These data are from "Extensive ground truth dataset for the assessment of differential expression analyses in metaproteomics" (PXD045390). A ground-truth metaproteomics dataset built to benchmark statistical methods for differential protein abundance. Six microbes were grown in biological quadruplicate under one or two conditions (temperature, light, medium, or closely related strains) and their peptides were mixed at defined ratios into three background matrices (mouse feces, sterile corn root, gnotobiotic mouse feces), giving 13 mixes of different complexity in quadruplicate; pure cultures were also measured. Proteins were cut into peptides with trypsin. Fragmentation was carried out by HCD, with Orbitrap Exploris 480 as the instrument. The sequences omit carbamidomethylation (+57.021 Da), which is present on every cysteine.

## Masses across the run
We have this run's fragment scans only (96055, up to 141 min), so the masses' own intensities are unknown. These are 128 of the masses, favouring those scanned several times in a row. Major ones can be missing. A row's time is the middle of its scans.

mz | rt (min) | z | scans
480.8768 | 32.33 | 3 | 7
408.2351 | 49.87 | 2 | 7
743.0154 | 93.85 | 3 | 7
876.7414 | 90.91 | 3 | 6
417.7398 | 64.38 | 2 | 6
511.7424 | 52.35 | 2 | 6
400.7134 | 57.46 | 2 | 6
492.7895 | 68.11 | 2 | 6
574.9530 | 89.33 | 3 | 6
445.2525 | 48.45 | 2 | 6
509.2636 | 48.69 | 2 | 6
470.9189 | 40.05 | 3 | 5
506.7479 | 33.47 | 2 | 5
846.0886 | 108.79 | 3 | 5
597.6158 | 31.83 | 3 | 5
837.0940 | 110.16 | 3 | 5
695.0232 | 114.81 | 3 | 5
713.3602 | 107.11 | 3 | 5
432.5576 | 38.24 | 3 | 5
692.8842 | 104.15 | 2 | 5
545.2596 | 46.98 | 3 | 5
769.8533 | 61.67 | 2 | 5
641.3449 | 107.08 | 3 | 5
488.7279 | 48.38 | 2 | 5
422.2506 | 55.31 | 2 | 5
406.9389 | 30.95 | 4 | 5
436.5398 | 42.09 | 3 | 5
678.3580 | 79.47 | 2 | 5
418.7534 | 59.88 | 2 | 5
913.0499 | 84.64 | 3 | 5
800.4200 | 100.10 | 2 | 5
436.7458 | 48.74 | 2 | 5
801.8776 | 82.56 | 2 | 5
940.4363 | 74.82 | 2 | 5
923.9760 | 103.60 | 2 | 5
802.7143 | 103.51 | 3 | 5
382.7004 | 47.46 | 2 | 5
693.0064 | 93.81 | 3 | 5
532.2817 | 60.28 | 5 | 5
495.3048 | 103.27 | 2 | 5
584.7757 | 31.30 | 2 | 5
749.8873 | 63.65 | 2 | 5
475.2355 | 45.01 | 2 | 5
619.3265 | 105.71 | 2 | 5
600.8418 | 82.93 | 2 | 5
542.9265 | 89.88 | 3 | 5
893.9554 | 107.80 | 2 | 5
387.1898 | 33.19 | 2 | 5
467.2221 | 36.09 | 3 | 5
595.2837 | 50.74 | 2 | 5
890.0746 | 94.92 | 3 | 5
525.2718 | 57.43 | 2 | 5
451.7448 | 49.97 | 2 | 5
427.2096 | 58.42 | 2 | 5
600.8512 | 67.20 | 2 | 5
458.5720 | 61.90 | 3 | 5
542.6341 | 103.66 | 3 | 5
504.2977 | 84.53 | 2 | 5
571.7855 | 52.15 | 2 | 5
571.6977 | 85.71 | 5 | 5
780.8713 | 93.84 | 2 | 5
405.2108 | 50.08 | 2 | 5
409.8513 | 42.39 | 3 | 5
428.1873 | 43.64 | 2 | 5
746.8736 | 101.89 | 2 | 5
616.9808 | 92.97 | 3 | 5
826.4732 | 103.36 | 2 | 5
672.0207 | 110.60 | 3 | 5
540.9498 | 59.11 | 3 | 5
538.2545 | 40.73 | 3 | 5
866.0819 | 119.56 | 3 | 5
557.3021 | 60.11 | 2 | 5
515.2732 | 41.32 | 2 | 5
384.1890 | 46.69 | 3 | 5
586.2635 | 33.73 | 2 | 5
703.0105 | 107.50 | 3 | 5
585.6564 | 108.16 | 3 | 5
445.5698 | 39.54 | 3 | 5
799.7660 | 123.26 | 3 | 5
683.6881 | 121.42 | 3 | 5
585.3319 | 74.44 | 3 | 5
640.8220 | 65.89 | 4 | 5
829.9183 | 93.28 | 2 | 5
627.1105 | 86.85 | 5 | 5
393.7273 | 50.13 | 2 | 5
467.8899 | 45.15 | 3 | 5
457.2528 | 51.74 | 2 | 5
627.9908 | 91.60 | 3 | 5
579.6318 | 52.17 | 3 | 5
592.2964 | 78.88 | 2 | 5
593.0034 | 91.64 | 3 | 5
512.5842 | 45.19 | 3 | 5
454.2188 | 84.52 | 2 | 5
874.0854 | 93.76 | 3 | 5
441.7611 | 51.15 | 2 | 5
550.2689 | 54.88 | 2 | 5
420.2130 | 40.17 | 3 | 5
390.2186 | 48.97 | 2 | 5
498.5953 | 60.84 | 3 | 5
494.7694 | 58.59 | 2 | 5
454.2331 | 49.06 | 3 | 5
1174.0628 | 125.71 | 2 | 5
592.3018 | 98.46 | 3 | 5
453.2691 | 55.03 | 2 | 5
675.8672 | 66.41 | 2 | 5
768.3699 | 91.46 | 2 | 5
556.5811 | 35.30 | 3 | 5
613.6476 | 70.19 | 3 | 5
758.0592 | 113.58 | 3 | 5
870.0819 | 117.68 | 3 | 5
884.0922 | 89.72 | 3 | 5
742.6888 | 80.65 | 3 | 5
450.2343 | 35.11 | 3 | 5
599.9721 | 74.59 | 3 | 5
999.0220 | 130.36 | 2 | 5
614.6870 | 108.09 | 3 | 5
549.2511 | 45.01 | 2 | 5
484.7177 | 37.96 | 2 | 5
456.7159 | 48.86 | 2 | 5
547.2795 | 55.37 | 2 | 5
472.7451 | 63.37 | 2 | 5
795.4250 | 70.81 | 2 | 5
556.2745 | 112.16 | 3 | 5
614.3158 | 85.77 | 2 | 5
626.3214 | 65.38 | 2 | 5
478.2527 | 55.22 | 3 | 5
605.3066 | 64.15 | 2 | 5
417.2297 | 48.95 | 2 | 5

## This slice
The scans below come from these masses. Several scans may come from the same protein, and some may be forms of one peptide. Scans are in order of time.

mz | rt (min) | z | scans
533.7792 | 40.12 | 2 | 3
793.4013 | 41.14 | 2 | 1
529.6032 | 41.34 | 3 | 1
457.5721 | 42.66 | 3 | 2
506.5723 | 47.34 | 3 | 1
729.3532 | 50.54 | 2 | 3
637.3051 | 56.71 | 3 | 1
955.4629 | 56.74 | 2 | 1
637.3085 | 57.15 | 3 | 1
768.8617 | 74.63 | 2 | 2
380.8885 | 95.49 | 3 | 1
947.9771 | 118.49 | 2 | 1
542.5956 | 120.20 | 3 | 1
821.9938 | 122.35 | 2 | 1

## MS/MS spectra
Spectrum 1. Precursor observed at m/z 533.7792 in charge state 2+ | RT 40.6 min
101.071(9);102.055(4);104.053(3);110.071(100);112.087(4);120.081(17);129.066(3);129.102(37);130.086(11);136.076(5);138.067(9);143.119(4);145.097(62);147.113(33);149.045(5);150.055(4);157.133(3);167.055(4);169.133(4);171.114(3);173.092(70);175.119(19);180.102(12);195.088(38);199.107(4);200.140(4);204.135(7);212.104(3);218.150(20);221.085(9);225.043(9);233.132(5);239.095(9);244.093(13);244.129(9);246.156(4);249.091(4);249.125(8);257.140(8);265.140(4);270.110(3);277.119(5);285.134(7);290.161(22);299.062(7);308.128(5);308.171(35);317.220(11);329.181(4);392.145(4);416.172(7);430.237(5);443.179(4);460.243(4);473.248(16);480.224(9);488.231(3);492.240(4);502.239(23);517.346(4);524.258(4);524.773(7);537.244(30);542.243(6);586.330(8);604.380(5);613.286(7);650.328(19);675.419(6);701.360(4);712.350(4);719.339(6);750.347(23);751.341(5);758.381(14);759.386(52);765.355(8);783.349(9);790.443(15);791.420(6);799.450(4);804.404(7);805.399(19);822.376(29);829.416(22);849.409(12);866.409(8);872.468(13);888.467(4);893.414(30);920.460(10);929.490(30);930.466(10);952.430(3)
Ranked matches:
1. HGLPETDVAK: 0.99
Fragment ions:
110.071  immonium H
759.386  y7+
195.088  b2+
129.102  y1-H2O+
308.171  b3+
147.113  y1+
929.490  y9+
750.347  b7+
290.161  b3-H2O+
218.150  y2+
872.468  y8+
849.409  b8+
130.086  y1-NH3+
317.220  y3+
920.460  b9+
524.773  parent-H2O++
613.286  int PETDVA
542.243  int PETDV
443.179  int PETD
102.055  immonium E
200.140  y2-H2O+
Apparently also in the isolation window: TAAGDLGGTM[Oxidation]R (2+, m/z 533.25): b2+ 173.092, y1+ 175.119, b3+ 244.129, y4+ 480.224, y5+ 537.244, y6+ 650.328, y7+ 765.355, y8+ 822.376, y9+ 893.414

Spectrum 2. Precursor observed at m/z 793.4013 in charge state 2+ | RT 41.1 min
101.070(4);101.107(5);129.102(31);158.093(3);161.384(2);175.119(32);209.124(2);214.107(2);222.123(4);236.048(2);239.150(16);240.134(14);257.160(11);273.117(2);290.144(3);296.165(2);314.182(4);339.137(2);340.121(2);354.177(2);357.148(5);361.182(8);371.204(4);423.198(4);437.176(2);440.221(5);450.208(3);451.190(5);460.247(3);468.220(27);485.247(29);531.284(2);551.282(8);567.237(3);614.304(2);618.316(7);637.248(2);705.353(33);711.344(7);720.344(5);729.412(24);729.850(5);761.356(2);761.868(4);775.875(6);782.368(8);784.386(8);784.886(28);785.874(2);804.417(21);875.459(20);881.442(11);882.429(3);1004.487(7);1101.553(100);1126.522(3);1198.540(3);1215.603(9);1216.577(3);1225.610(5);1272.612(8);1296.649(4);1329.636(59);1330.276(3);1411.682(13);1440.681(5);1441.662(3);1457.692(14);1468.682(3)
Ranked matches:
1. KQGGNPEAVSSAVADR: 0.99
Fragment ions:
1101.553  y11+
1329.636  y14+
705.353  y7+
175.119  y1+
485.247  b5+
784.886  parent-NH3++
468.220  b5-NH3+
804.417  y8+
875.459  y9+
239.150  b2-H2O+
1457.692  y15+
240.134  b2-NH3+
1411.682  b15+
881.442  b9+
257.160  b2+
1215.603  y12+
551.282  y11++
782.368  b8+
1272.612  y13+
361.182  y3+
784.386  parent-H2O++
618.316  y6+
1004.487  y10+
711.344  b7+
101.107  a1+
357.148  int QGGN
1225.610  b13+
1440.681  y15-NH3+
720.344  y15-H2O++
101.070  immonium Q
314.182  b3+
371.204  b4+
1296.649  b14+
290.144  y2+
460.247  y4+
158.093  y1-NH3+
531.284  y5+
273.117  y2-NH3+
354.177  b4-NH3+

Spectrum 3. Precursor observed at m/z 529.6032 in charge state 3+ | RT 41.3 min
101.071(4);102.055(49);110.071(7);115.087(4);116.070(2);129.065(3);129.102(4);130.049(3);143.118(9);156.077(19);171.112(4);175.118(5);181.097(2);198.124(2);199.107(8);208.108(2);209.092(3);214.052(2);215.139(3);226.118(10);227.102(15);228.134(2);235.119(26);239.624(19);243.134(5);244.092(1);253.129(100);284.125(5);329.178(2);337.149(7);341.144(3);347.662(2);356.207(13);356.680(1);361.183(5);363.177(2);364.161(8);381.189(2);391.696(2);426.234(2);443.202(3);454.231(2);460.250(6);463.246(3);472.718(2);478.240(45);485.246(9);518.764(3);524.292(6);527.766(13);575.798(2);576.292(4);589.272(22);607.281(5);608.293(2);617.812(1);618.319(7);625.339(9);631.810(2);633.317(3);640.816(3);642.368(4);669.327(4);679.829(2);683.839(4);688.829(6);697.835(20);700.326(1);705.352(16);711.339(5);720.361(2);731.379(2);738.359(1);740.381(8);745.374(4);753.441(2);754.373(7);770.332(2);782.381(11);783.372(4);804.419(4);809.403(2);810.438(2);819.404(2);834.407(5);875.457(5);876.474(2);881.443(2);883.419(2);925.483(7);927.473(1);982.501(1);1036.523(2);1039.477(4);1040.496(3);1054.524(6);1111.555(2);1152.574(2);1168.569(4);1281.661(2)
Ranked matches:
1. KQGGNPEAVSSAVADR isolated at M+1: 0.99
Fragment ions:
102.055  immonium E
697.835  b15-NH3++
705.352  y7+
782.381  b8+
485.246  b5+
618.319  y6+
460.250  y4+
175.118  y1+
711.339  b7+
361.183  y3+
875.457  y9+
804.419  y8+
101.071  immonium Q
881.443  b9+
391.696  b8++
347.662  b7-NH3++
181.097  y3++

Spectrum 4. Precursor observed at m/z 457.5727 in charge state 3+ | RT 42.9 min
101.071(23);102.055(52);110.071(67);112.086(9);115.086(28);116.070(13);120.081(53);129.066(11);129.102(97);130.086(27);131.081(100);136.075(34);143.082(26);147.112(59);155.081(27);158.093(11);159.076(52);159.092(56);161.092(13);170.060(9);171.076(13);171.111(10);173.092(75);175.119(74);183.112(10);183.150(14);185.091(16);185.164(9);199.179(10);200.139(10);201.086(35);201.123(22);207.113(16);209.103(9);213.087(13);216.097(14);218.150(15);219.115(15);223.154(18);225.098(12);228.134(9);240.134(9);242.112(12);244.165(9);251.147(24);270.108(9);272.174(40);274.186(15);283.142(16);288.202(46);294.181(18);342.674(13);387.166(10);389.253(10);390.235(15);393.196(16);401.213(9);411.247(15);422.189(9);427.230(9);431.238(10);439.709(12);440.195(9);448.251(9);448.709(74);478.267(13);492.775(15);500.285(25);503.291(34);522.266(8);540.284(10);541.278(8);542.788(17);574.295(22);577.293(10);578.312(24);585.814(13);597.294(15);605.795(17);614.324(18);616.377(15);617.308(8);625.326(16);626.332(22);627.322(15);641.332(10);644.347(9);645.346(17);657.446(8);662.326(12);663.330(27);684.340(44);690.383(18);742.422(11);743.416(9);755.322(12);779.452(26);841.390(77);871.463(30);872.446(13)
Ranked matches:
1. AEWIEKNPNAAK: 0.99
Fragment ions:
129.102  y1-H2O+
173.092  a2+
147.112  y1+
159.092  immonium W
102.055  immonium E
201.086  b2+
871.463  y8+
130.086  y1-NH3+
500.285  y5+
201.123  y2-NH3+
614.324  y6+
283.142  int PNA
218.150  y2+
597.294  y6-NH3+
492.775  y9++
585.814  y10++
742.422  y7+
577.293  b10++
387.166  b3+
641.332  y11-H2O++
200.139  y2-H2O+
427.230  y8-H2O++

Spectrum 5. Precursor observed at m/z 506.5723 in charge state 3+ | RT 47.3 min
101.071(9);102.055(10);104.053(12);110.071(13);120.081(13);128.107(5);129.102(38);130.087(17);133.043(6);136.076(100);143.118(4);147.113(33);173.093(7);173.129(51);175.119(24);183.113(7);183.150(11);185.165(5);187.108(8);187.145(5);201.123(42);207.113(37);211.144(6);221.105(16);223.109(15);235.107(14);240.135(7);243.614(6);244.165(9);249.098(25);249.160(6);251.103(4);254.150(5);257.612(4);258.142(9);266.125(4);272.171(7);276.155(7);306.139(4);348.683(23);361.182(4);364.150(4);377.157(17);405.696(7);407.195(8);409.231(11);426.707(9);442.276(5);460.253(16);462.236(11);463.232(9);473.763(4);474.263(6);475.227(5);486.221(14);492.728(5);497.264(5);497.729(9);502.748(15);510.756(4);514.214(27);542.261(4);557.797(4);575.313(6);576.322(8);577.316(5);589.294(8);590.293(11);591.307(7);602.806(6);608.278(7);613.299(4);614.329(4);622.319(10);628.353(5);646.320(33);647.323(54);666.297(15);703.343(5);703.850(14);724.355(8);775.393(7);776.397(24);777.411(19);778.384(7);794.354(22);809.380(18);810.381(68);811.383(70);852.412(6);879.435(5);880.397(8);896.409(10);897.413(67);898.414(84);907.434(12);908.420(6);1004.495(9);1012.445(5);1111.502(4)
Ranked matches:
1. [Gln->pyro-Glu]-QHQHPLQCVMEK: 0.99
Fragment ions:
129.102  y1-H2O+
147.113  y1+
514.214  b4+
249.098  b2+
794.354  y6+
377.157  b3+
130.087  y1-NH3+
221.105  a2+
502.748  y8++
666.297  y5+
486.221  a4+
110.071  immonium H
104.053  immonium M
907.434  y7+
102.055  immonium E
1004.495  y8+
258.142  y2-H2O+
101.071  immonium Q
426.707  b7++
724.355  b6+
407.195  y3+
276.155  y2+
133.043  immonium C(cam)
852.412  b7+
1012.445  b8+
257.612  b4++
1111.502  b9+
306.139  b5++
Apparently also in the isolation window: ISYGEGVER (2+, m/z 505.25): y1+ 175.119, b2+ 201.123, y4+ 460.253, y5+ 589.294, y6+ 646.320, y7+ 809.380, y8+ 896.409

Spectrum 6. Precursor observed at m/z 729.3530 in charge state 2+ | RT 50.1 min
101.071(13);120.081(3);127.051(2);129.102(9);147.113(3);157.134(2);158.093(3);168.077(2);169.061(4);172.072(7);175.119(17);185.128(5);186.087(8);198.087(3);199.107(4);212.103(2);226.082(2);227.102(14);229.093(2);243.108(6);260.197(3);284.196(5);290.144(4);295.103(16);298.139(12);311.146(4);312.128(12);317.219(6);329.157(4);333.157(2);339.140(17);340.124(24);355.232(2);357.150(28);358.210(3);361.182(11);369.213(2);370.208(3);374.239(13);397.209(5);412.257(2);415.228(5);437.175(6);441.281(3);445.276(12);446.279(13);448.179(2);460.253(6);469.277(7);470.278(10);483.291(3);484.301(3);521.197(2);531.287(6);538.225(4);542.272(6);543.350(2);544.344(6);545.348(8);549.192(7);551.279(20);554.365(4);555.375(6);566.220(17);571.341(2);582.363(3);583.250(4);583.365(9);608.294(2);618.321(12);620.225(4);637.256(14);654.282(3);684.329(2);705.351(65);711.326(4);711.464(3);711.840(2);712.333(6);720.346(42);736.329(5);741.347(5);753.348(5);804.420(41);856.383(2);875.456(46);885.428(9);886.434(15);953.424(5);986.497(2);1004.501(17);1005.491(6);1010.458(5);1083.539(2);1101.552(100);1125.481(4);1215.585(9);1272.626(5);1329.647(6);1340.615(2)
Compared with scan 2, this peptide measures about 128.10 Da lighter. The peaks in common include scan 2's y8+, y9+, y10+, y11+, y11++, y12+, y13+ and y14+. Shifted by that mass: scan 2's b3+ to 186.087 (b2+ here), b4+ to 243.108 (b3+ here), b5+ to 357.150 (b4+ here), b7+ to 583.250 (b6+ here), b8+ to 654.282 (b7+ here).
Ranked matches:
1. QGGNPEAVSSAVADR: 0.99
Fragment ions:
1101.552  y11+
705.351  y7+
875.456  y9+
720.346  parent-H2O++
804.420  y8+
357.150  b4+
340.124  b4-NH3+
551.279  y11++
175.119  y1+
339.140  b4-H2O+
566.220  b6-NH3+
1004.501  y10+
637.256  b7-NH3+
227.102  int PE
101.071  a1+
298.139  int PEA
618.321  y6+
361.182  y3+
1215.585  y12+
186.087  b2+
172.072  int GN
460.253  y4+
243.108  b3+
437.175  b5-NH3+
531.287  y5+
542.272  y11-H2O++
1329.647  y14+
1272.626  y13+
753.348  b8+
397.209  int PEAV
736.329  b8-NH3+
169.061  b2-NH3+
583.250  b6+
329.157  a4+
290.144  y2+
199.107  int PE-CO
654.282  b7+
158.093  a2+
608.294  y12++
168.077  b2-H2O+
1083.539  y11-H2O+
229.093  int GGN
226.082  b3-NH3+
986.497  y10-H2O+
212.103  int NP

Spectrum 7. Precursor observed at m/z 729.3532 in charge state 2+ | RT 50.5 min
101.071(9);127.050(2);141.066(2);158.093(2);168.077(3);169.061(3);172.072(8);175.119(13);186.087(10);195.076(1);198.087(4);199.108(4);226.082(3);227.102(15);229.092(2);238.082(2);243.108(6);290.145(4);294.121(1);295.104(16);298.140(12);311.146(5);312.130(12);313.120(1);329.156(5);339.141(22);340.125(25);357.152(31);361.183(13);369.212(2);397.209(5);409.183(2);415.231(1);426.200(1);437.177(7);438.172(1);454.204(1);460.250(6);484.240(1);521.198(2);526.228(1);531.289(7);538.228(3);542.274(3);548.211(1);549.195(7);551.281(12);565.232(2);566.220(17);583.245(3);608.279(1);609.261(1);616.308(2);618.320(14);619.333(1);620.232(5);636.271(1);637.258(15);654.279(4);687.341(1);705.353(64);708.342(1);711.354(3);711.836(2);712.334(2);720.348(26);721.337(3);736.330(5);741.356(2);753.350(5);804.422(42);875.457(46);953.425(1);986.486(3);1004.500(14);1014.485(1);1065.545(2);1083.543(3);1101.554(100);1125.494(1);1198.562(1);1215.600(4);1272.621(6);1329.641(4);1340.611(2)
Same precursor as scan 6 and at about the same time. Shared peaks include that scan's y8+, y9+, y10+, y11+, y11++, y12+, y13+ and y14+.
Ranked matches:
1. QGGNPEAVSSAVADR: 0.99
Fragment ions:
1101.554  y11+
705.353  y7+
875.457  y9+
804.422  y8+
357.152  b4+
720.348  parent-H2O++
340.125  b4-NH3+
339.141  b4-H2O+
566.220  b6-NH3+
227.102  int PE
637.258  b7-NH3+
1004.500  y10+
618.320  y6+
175.119  y1+
361.183  y3+
551.281  y11++
298.140  int PEA
186.087  b2+
101.071  a1+
172.072  int GN
531.289  y5+
437.177  b5-NH3+
460.250  y4+
243.108  b3+
1272.621  y13+
329.156  a4+
397.209  int PEAV
753.350  b8+
736.330  b8-NH3+
1215.600  y12+
290.145  y2+
654.279  b7+
199.108  int PE-CO
1329.641  y14+
583.245  b6+
542.274  y11-H2O++
169.061  b2-NH3+
1083.543  y11-H2O+
168.077  b2-H2O+
226.082  b3-NH3+
986.486  y10-H2O+
229.092  int GGN
158.093  a2+
565.232  b6-H2O+
687.341  y7-H2O+
484.240  int PEAVS
1198.562  y12-NH3+
636.271  b7-H2O+
454.204  b5+

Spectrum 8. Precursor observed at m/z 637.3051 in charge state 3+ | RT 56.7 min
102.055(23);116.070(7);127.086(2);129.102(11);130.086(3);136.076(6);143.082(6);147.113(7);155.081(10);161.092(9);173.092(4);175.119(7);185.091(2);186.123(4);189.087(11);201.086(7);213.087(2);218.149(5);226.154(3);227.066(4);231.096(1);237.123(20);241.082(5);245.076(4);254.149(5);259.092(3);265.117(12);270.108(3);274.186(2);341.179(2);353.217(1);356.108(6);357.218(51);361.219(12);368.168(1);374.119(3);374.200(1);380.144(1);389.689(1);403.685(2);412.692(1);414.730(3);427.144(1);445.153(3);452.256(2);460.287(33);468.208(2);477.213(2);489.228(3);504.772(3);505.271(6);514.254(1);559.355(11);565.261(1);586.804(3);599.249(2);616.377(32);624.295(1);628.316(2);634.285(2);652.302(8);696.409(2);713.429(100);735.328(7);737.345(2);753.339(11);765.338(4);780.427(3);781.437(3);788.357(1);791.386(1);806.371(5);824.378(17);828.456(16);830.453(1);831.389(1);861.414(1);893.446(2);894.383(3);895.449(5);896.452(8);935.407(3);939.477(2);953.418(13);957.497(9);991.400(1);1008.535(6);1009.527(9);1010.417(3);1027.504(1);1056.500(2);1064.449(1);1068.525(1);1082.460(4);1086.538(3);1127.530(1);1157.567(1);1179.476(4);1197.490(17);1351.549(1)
Ranked matches:
1. STGKDYTAEEDPGVVSVR: 0.90
Fragment ions:
713.429  y7+
357.218  y7++
460.287  y4+
616.377  y6+
102.055  immonium E
237.123  int YT-CO
824.378  b8+
1197.490  b11+
828.456  y8+
953.418  b9+
265.117  int YT
361.219  y3+
189.087  b2+
559.355  y5+
753.339  b7+
155.081  int PG
161.092  a2+
957.497  y9+
201.086  int AE
735.328  b7-H2O+
175.119  y1+
136.076  immonium Y
356.108  int EED-H2O
806.371  b8-H2O+
241.082  int EE-H2O
254.149  int PGV
173.092  int TA
245.076  int ED
186.123  int GK
1179.476  b11-H2O+
227.066  int ED-H2O
1082.460  b10+
414.730  y8++
489.228  b5+
935.407  b9-H2O+
1086.538  y10+
374.119  int EED
259.092  int EE
445.153  int AEED
270.108  int DPG
213.087  int DP
403.685  b8-H2O++
477.213  b9++
696.409  y7-NH3+
127.086  int PG-CO
185.091  int DP-CO
468.208  b9-H2O++
599.249  b11++
274.186  y2+
634.285  b6-H2O+
1157.567  y11+
861.414  y16++
1068.525  y10-H2O+
374.200  b4+
353.217  int PGVV
231.096  int EE-CO
368.168  b7-H2O++
1351.549  b13+
1064.449  b10-H2O+
412.692  b8++
380.144  int DYT

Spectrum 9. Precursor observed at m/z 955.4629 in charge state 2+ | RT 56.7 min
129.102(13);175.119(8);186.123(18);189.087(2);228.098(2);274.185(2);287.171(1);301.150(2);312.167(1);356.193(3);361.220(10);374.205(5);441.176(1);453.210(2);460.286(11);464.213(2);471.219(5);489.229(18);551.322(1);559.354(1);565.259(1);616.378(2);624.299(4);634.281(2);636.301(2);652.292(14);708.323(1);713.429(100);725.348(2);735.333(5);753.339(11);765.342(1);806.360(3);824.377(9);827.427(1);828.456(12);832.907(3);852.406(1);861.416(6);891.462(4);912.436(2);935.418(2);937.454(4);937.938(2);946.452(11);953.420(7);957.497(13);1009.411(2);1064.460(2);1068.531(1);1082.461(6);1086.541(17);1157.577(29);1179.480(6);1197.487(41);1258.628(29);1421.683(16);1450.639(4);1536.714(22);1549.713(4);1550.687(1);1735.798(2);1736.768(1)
The same neutral mass as scan 8, in a different charge state and at about the same time. Recurring here: scan 8's y5+, y6+, y7+, y8+, y9+, y10+, y11+ and y16++.
Ranked matches:
1. STGKDYTAEEDPGVVSVR: 0.99
Fragment ions:
713.429  y7+
1197.487  b11+
1258.628  y12+
1157.577  y11+
1536.714  y14+
489.229  b5+
186.123  int GK
1086.541  y10+
1421.683  y13+
652.292  b6+
957.497  y9+
828.456  y8+
946.452  parent-H2O++
753.339  b7+
460.286  y4+
361.220  y3+
824.377  b8+
175.119  y1+
953.420  b9+
861.416  y16++
1082.461  b10+
1179.480  b11-H2O+
374.205  b4+
471.219  b5-H2O+
735.333  b7-H2O+
624.299  a6+
1450.639  b14+
806.360  b8-H2O+
832.907  y15++
356.193  b4-H2O+
634.281  b6-H2O+
1735.798  b17+
301.150  int GKD
725.348  a7+
464.213  int GKDY
228.098  b3-H2O+
616.378  y6+
1064.460  b10-H2O+
189.087  b2+
274.185  y2+
287.171  int TGK
559.354  y5+
1068.531  y10-H2O+
852.406  y16-H2O++

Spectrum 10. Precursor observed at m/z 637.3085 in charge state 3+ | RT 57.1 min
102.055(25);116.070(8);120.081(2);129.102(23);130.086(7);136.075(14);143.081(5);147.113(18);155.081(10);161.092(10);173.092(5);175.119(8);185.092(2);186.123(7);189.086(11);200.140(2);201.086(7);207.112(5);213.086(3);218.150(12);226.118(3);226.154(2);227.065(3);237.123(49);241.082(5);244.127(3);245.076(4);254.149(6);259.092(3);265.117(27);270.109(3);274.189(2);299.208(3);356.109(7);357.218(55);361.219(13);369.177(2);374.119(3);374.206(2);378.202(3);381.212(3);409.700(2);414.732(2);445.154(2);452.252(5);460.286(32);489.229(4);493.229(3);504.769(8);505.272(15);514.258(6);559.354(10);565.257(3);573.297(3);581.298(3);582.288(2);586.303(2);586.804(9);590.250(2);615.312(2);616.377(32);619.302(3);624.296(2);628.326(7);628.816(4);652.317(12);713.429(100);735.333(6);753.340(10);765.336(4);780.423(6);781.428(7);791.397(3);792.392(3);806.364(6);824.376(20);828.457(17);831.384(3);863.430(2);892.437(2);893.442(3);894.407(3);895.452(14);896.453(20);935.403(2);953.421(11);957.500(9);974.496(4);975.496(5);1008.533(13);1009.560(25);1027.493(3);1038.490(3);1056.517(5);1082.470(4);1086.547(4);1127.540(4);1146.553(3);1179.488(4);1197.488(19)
Same neutral mass as scan 9, at another charge and at about the same time. Recurring here: that scan's y3+, y4+, y5+, y6+, y7+, y8+, y9+ and y10+.
Ranked matches:
1. STGKDYTAEEDPGVVSVR: 0.99
Fragment ions:
713.429  y7+
357.218  y7++
460.286  y4+
616.377  y6+
102.055  immonium E
824.376  b8+
1197.488  b11+
828.457  y8+
136.075  immonium Y
361.219  y3+
189.086  b2+
953.421  b9+
161.092  a2+
753.340  b7+
559.354  y5+
155.081  int PG
957.500  y9+
175.119  y1+
186.123  int GK
356.109  int EED-H2O
201.086  int AE
254.149  int PGV
735.333  b7-H2O+
806.364  b8-H2O+
173.092  int TA
241.082  int EE-H2O
245.076  int ED
489.229  b5+
1082.470  b10+
1179.488  b11-H2O+
1086.547  y10+
259.092  int EE
227.065  int ED-H2O
270.109  int DPG
244.127  int KD
374.119  int EED
213.086  int DP
185.092  int DP-CO
414.732  y8++
935.403  b9-H2O+
374.206  b4+
445.154  int AEED
274.189  y2+
369.177  int DPGV
Apparently also in the isolation window: TYLDKAEAYAK (2+, m/z 636.83): y1+ 147.113, y2+ 218.150, b2+ 265.117, b3+ 378.202, y3+ 381.212, y4+ 452.252, b4+ 493.229, y7+ 780.423, b8+ 892.437, y8+ 895.452, y9+ 1008.533

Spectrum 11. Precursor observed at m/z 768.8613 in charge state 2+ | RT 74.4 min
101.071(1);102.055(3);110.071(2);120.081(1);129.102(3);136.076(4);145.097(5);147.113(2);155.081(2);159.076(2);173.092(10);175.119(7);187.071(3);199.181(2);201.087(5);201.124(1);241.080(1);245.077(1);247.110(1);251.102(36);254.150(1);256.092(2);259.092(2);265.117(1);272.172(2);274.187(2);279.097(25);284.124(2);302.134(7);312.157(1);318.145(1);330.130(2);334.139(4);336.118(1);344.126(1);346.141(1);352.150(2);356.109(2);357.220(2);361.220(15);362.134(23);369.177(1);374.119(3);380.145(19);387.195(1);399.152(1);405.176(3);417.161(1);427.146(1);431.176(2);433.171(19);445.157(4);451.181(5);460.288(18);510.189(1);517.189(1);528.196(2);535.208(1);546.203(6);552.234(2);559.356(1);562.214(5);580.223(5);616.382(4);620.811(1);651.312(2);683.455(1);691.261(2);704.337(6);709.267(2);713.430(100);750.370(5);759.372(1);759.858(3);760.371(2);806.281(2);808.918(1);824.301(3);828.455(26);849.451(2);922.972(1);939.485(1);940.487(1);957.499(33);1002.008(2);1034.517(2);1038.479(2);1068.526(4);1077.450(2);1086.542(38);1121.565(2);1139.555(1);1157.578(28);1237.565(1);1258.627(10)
Against scan 8, the neutral mass is about 373.19 Da lighter. Recurring here: scan 8's y5+, y6+, y7+, y7++, y8+, y9+, y10+ and y11+. Moved by the same mass: that scan's b7+ to 380.145 (b3+ here), b8+ to 451.181 (b4+ here), b9+ to 580.223 (b5+ here), b10+ to 709.267 (b6+ here), b11+ to 824.301 (b7+ here).
Ranked matches:
1. DYTAEEDPGVVSVR: 0.99
Fragment ions:
713.430  y7+
1086.542  y10+
251.102  a2+
957.499  y9+
1157.578  y11+
828.455  y8+
279.097  b2+
362.134  b3-H2O+
433.171  b4-H2O+
380.145  b3+
460.288  y4+
361.220  y3+
1258.627  y12+
173.092  int TA
175.119  y1+
302.134  int TAE
580.223  b5+
145.097  int TA-CO
201.087  int AE
451.181  b4+
562.214  b5-H2O+
1068.526  y10-H2O+
445.157  int AEED
136.076  immonium Y
616.382  y6+
759.858  parent-H2O++
374.119  int EED
824.301  b7+
102.055  immonium E
356.109  int EED-H2O
357.220  y7++
155.081  int PG
431.176  int TAEE
274.187  y2+
259.092  int EE
352.150  a3+
691.261  b6-H2O+
284.124  int TAE-H2O
806.281  b7-H2O+
709.267  b6+
330.130  int AEE
620.811  y12-H2O++
940.487  y9-H2O+ isotope
241.080  int EE-H2O
265.117  int YT
939.485  y9-H2O+
559.356  y5+
245.077  int ED
254.150  int PGV
247.110  int YT-H2O
369.177  int DPGV
399.152  int EDPG

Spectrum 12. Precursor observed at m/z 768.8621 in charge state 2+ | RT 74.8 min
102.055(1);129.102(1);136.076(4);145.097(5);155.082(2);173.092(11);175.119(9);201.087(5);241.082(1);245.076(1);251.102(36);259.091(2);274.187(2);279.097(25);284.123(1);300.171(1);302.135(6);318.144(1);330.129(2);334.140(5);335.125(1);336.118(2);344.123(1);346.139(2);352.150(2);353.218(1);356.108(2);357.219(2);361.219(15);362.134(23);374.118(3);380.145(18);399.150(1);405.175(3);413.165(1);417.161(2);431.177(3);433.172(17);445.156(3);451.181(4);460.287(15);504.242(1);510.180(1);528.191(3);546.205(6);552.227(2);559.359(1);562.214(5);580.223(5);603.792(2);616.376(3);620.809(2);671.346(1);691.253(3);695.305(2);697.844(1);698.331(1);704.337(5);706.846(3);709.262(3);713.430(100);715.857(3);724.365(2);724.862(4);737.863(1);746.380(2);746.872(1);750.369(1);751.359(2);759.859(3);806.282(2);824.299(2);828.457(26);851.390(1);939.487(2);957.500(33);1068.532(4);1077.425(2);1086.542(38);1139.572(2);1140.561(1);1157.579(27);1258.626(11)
The same precursor as scan 11 and at about the same time. Recurring here: that scan's y6+, y7+, y7++, y8+, y9+, y10+, y11+ and y12+.
Ranked matches:
1. DYTAEEDPGVVSVR: 0.99
Fragment ions:
713.430  y7+
1086.542  y10+
251.102  a2+
957.500  y9+
1157.579  y11+
828.457  y8+
279.097  b2+
362.134  b3-H2O+
380.145  b3+
433.172  b4-H2O+
460.287  y4+
361.219  y3+
173.092  int TA
1258.626  y12+
175.119  y1+
302.135  int TAE
580.223  b5+
145.097  int TA-CO
201.087  int AE
562.214  b5-H2O+
451.181  b4+
1068.532  y10-H2O+
136.076  immonium Y
616.376  y6+
709.262  b6+
445.156  int AEED
759.859  parent-H2O++
431.177  int TAEE
374.118  int EED
691.253  b6-H2O+
356.108  int EED-H2O
155.082  int PG
806.282  b7-H2O+
552.227  a5+
939.487  y9-H2O+
620.809  y12-H2O++
357.219  y7++
330.129  int AEE
824.299  b7+
259.091  int EE
274.187  y2+
1139.572  y11-H2O+
352.150  a3+
241.082  int EE-H2O
399.150  int EDPG
102.055  immonium E
559.359  y5+
1140.561  y11-NH3+
245.076  int ED
284.123  int TAE-H2O
353.218  int PGVV

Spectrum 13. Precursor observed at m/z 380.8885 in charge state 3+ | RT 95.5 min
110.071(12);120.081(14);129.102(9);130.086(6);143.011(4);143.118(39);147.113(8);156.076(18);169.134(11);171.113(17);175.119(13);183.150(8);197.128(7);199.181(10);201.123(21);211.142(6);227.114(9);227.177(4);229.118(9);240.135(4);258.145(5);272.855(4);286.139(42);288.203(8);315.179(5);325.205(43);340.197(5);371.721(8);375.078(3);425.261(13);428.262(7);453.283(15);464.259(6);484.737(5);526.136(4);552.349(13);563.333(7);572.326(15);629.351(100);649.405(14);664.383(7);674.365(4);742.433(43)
Ranked matches:
1. LGDLLGFHLR: 0.99
Fragment ions:
629.351  y5+
742.433  y6+
286.139  b3+
143.118  a2+
201.123  int DL-CO
171.113  b2+
572.326  y4+
120.081  immonium F
175.119  y1+
425.261  y3+
110.071  immonium H
229.118  int DL
288.203  y2+
371.721  y6++
428.262  y7++
315.179  y5++
258.145  a3+

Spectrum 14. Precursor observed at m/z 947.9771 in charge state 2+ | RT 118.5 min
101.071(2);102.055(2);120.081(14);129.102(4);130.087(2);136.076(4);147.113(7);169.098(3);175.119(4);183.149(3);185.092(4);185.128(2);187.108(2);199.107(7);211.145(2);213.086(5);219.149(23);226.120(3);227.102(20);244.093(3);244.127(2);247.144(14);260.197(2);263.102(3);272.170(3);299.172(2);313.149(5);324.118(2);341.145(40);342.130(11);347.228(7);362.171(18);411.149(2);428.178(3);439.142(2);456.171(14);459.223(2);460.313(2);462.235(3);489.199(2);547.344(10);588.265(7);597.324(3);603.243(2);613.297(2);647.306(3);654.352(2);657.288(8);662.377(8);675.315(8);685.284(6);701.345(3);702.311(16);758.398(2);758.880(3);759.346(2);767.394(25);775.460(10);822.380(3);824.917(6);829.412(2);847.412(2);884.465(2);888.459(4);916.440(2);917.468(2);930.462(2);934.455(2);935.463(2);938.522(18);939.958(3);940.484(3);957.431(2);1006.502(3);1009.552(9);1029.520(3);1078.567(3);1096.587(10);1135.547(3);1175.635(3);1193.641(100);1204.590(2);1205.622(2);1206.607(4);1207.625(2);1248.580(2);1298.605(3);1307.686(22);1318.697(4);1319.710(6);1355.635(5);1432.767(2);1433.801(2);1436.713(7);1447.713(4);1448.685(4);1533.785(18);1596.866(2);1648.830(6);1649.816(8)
Ranked matches:
1. VFDPENPSAYLDSLSIK: 0.99
Fragment ions:
1193.641  y11+
341.145  int PEN
767.394  y14++
219.149  a2+
1307.686  y12+
227.102  int PE
938.522  y8+
362.171  b3+
1533.785  y14+
702.311  b6+
247.144  b2+
456.171  int DPEN
120.081  immonium F
342.130  int DPE
1096.587  y10+
775.460  y7+
547.344  y5+
1009.552  y9+
662.377  y6+
347.228  y3+
588.265  b5+
147.113  y1+
199.107  int PE-CO
1436.713  y13+
824.917  y15++
685.284  b6-NH3+
213.086  int DP
136.076  immonium Y
185.092  int PS
129.102  y1-H2O+
758.880  y14-NH3++
428.178  int ENPS
244.093  int EN
1078.567  y10-H2O+
263.102  int FD
597.324  y11++
647.306  int PSAYLD
1175.635  y11-H2O+
489.199  int FDPE
324.118  int DPE-H2O
459.223  b4+
102.055  immonium E
260.197  y2+
654.352  y12++
460.313  y4+
758.398  y14-H2O++
130.087  y1-NH3+
957.431  b9+

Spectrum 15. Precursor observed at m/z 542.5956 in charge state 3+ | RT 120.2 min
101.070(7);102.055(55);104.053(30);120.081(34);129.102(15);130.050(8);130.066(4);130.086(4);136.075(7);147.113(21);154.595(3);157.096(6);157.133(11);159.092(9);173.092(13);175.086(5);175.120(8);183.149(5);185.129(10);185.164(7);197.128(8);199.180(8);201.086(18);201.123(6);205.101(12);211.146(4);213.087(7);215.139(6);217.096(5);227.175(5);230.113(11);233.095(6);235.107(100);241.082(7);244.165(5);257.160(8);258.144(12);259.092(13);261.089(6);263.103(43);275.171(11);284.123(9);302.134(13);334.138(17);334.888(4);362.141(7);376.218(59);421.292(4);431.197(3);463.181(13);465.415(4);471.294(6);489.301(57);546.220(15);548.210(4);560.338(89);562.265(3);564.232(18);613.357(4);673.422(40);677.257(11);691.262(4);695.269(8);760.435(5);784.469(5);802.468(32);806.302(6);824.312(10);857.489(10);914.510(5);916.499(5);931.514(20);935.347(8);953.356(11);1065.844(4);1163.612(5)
Ranked matches:
1. DFAETMEELALTQK: 0.99
Fragment ions:
235.107  a2+
560.338  y5+
376.218  y3+
489.301  y4+
102.055  immonium E
263.103  b2+
673.422  y6+
120.081  immonium F
802.468  y7+
104.053  immonium M
147.113  y1+
931.514  y8+
201.086  int AE
564.232  b5+
334.138  b3+
129.102  y1-H2O+
546.220  b5-H2O+
302.134  int AET
463.181  b4+
259.092  int EE
173.092  int AE-CO
258.144  y2-NH3+
205.101  int TM-CO
157.133  int LA-CO
230.113  int TQ
275.171  y2+
953.356  b8+
677.257  b6-H2O+
185.129  int LA
824.312  b7+
284.123  int AET-H2O
197.128  int LT-H2O
695.269  b6+
257.160  y2-H2O+
935.347  b8-H2O+
241.082  int EE-H2O
101.070  immonium Q
362.141  int ETM
233.095  int TM
471.294  y4-H2O+
806.302  b7-H2O+
215.139  int LT
261.089  int ME
1163.612  y10+
130.086  y1-NH3+

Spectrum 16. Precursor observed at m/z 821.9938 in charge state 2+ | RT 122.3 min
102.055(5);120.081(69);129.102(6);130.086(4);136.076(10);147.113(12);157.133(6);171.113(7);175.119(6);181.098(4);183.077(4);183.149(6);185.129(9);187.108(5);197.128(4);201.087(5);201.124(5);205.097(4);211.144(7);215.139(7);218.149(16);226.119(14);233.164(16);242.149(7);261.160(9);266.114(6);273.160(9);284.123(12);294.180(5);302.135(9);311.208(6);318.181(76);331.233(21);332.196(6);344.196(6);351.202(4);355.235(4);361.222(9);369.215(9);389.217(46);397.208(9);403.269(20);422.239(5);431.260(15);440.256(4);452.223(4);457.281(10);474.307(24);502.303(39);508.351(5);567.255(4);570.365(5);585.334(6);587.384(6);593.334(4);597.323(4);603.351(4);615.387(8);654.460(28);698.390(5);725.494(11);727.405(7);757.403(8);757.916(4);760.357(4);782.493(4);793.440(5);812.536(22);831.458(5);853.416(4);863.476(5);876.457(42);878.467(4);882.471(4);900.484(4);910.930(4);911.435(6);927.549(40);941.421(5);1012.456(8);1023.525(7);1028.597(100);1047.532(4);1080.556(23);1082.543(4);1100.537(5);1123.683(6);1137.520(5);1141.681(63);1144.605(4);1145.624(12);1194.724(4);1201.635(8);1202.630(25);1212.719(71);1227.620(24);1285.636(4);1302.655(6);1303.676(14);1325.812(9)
Ranked matches:
1. LGFIALTDSAPLIIAK: 0.99
Fragment ions:
1028.597  y10+
318.181  b3+
1212.719  y12+
120.081  immonium F
1141.681  y11+
389.217  int GFIA
927.549  y9+
502.303  b5+
654.460  y6+
474.307  a5+
331.233  y3+
403.269  a4+
233.164  int FI-CO
218.149  y2+
431.260  b4+
147.113  y1+
725.494  y7+
185.129  int IA
1325.812  y13+
261.160  int FI
369.215  int SAPL
615.387  b6+
215.139  int LT
211.144  int PL
171.113  b2+
129.102  y1-H2O+
332.196  int FIA
183.149  int PL-CO
157.133  int IA-CO
831.458  b8+
201.124  y2-NH3+
508.351  int PLIIA
197.128  int LT-H2O
130.086  y1-NH3+
900.484  b9-H2O+
205.097  int GF
Apparently also in the isolation window: EATIFGFPLVDNYR (2+, m/z 821.42): y1+ 175.119, b2+ 201.087, b3+ 302.135, y3+ 452.223, y4+ 567.255, y7+ 876.457, y8+ 1023.525, y10+ 1227.620

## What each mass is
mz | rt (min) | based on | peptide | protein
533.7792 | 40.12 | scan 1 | HGLPETDVAK | Nitrate transport component protein (Q1M7G2)
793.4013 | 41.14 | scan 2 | KQGGNPEAVSSAVADR | a variant or close relative of tal
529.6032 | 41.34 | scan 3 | KQGGNPEAVSSAVADR isolated at M+1 | a variant or close relative of tal
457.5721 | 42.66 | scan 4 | AEWIEKNPNAAK | Nitrate transport component protein (Q1M7G2)
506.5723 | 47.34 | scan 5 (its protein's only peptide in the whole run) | [Gln->pyro-Glu]-QHQHPLQCVMEK | clpS (rests on one peptide)
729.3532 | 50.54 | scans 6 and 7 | QGGNPEAVSSAVADR | a variant or close relative of tal
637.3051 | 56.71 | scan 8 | STGKDYTAEEDPGVVSVR | a variant or close relative of tal
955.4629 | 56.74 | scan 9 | STGKDYTAEEDPGVVSVR | a variant or close relative of tal
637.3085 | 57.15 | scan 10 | STGKDYTAEEDPGVVSVR | a variant or close relative of tal
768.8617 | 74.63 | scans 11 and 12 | DYTAEEDPGVVSVR | a variant or close relative of tal
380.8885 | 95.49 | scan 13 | LGDLLGFHLR | MarR family transcriptional regulator (A0A4Q8XT81)
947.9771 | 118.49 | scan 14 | VFDPENPSAYLDSLSIK | Nitrate transport component protein (Q1M7G2)
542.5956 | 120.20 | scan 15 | DFAETMEELALTQK | MarR family transcriptional regulator (A0A4Q8XT81)
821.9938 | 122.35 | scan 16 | LGFIALTDSAPLIIAK | Nitrate transport component protein (Q1M7G2)

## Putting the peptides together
- Scans 1, 4, 14 and 16: 4 peptides of Nitrate transport component protein (pRL100344, Q1M7G2, Rhizobium johnstonii). These scans cover residues 66-81, 89-98, 280-291 and 430-446 of its 449 residues.
- Scans 2, 3, 6, 7, 8, 9, 10, 11 and 12: 4 peptides of Transaldolase (tal, B5ZQY2, Rhizobium leguminosarum) or of its close relatives.
- Scans 13 and 15: 2 peptides of MarR family transcriptional regulator (ELI03_24045, A0A4Q8XT81, Rhizobium leguminosarum). These scans cover residues 26-35 and 44-57 of its 161 residues.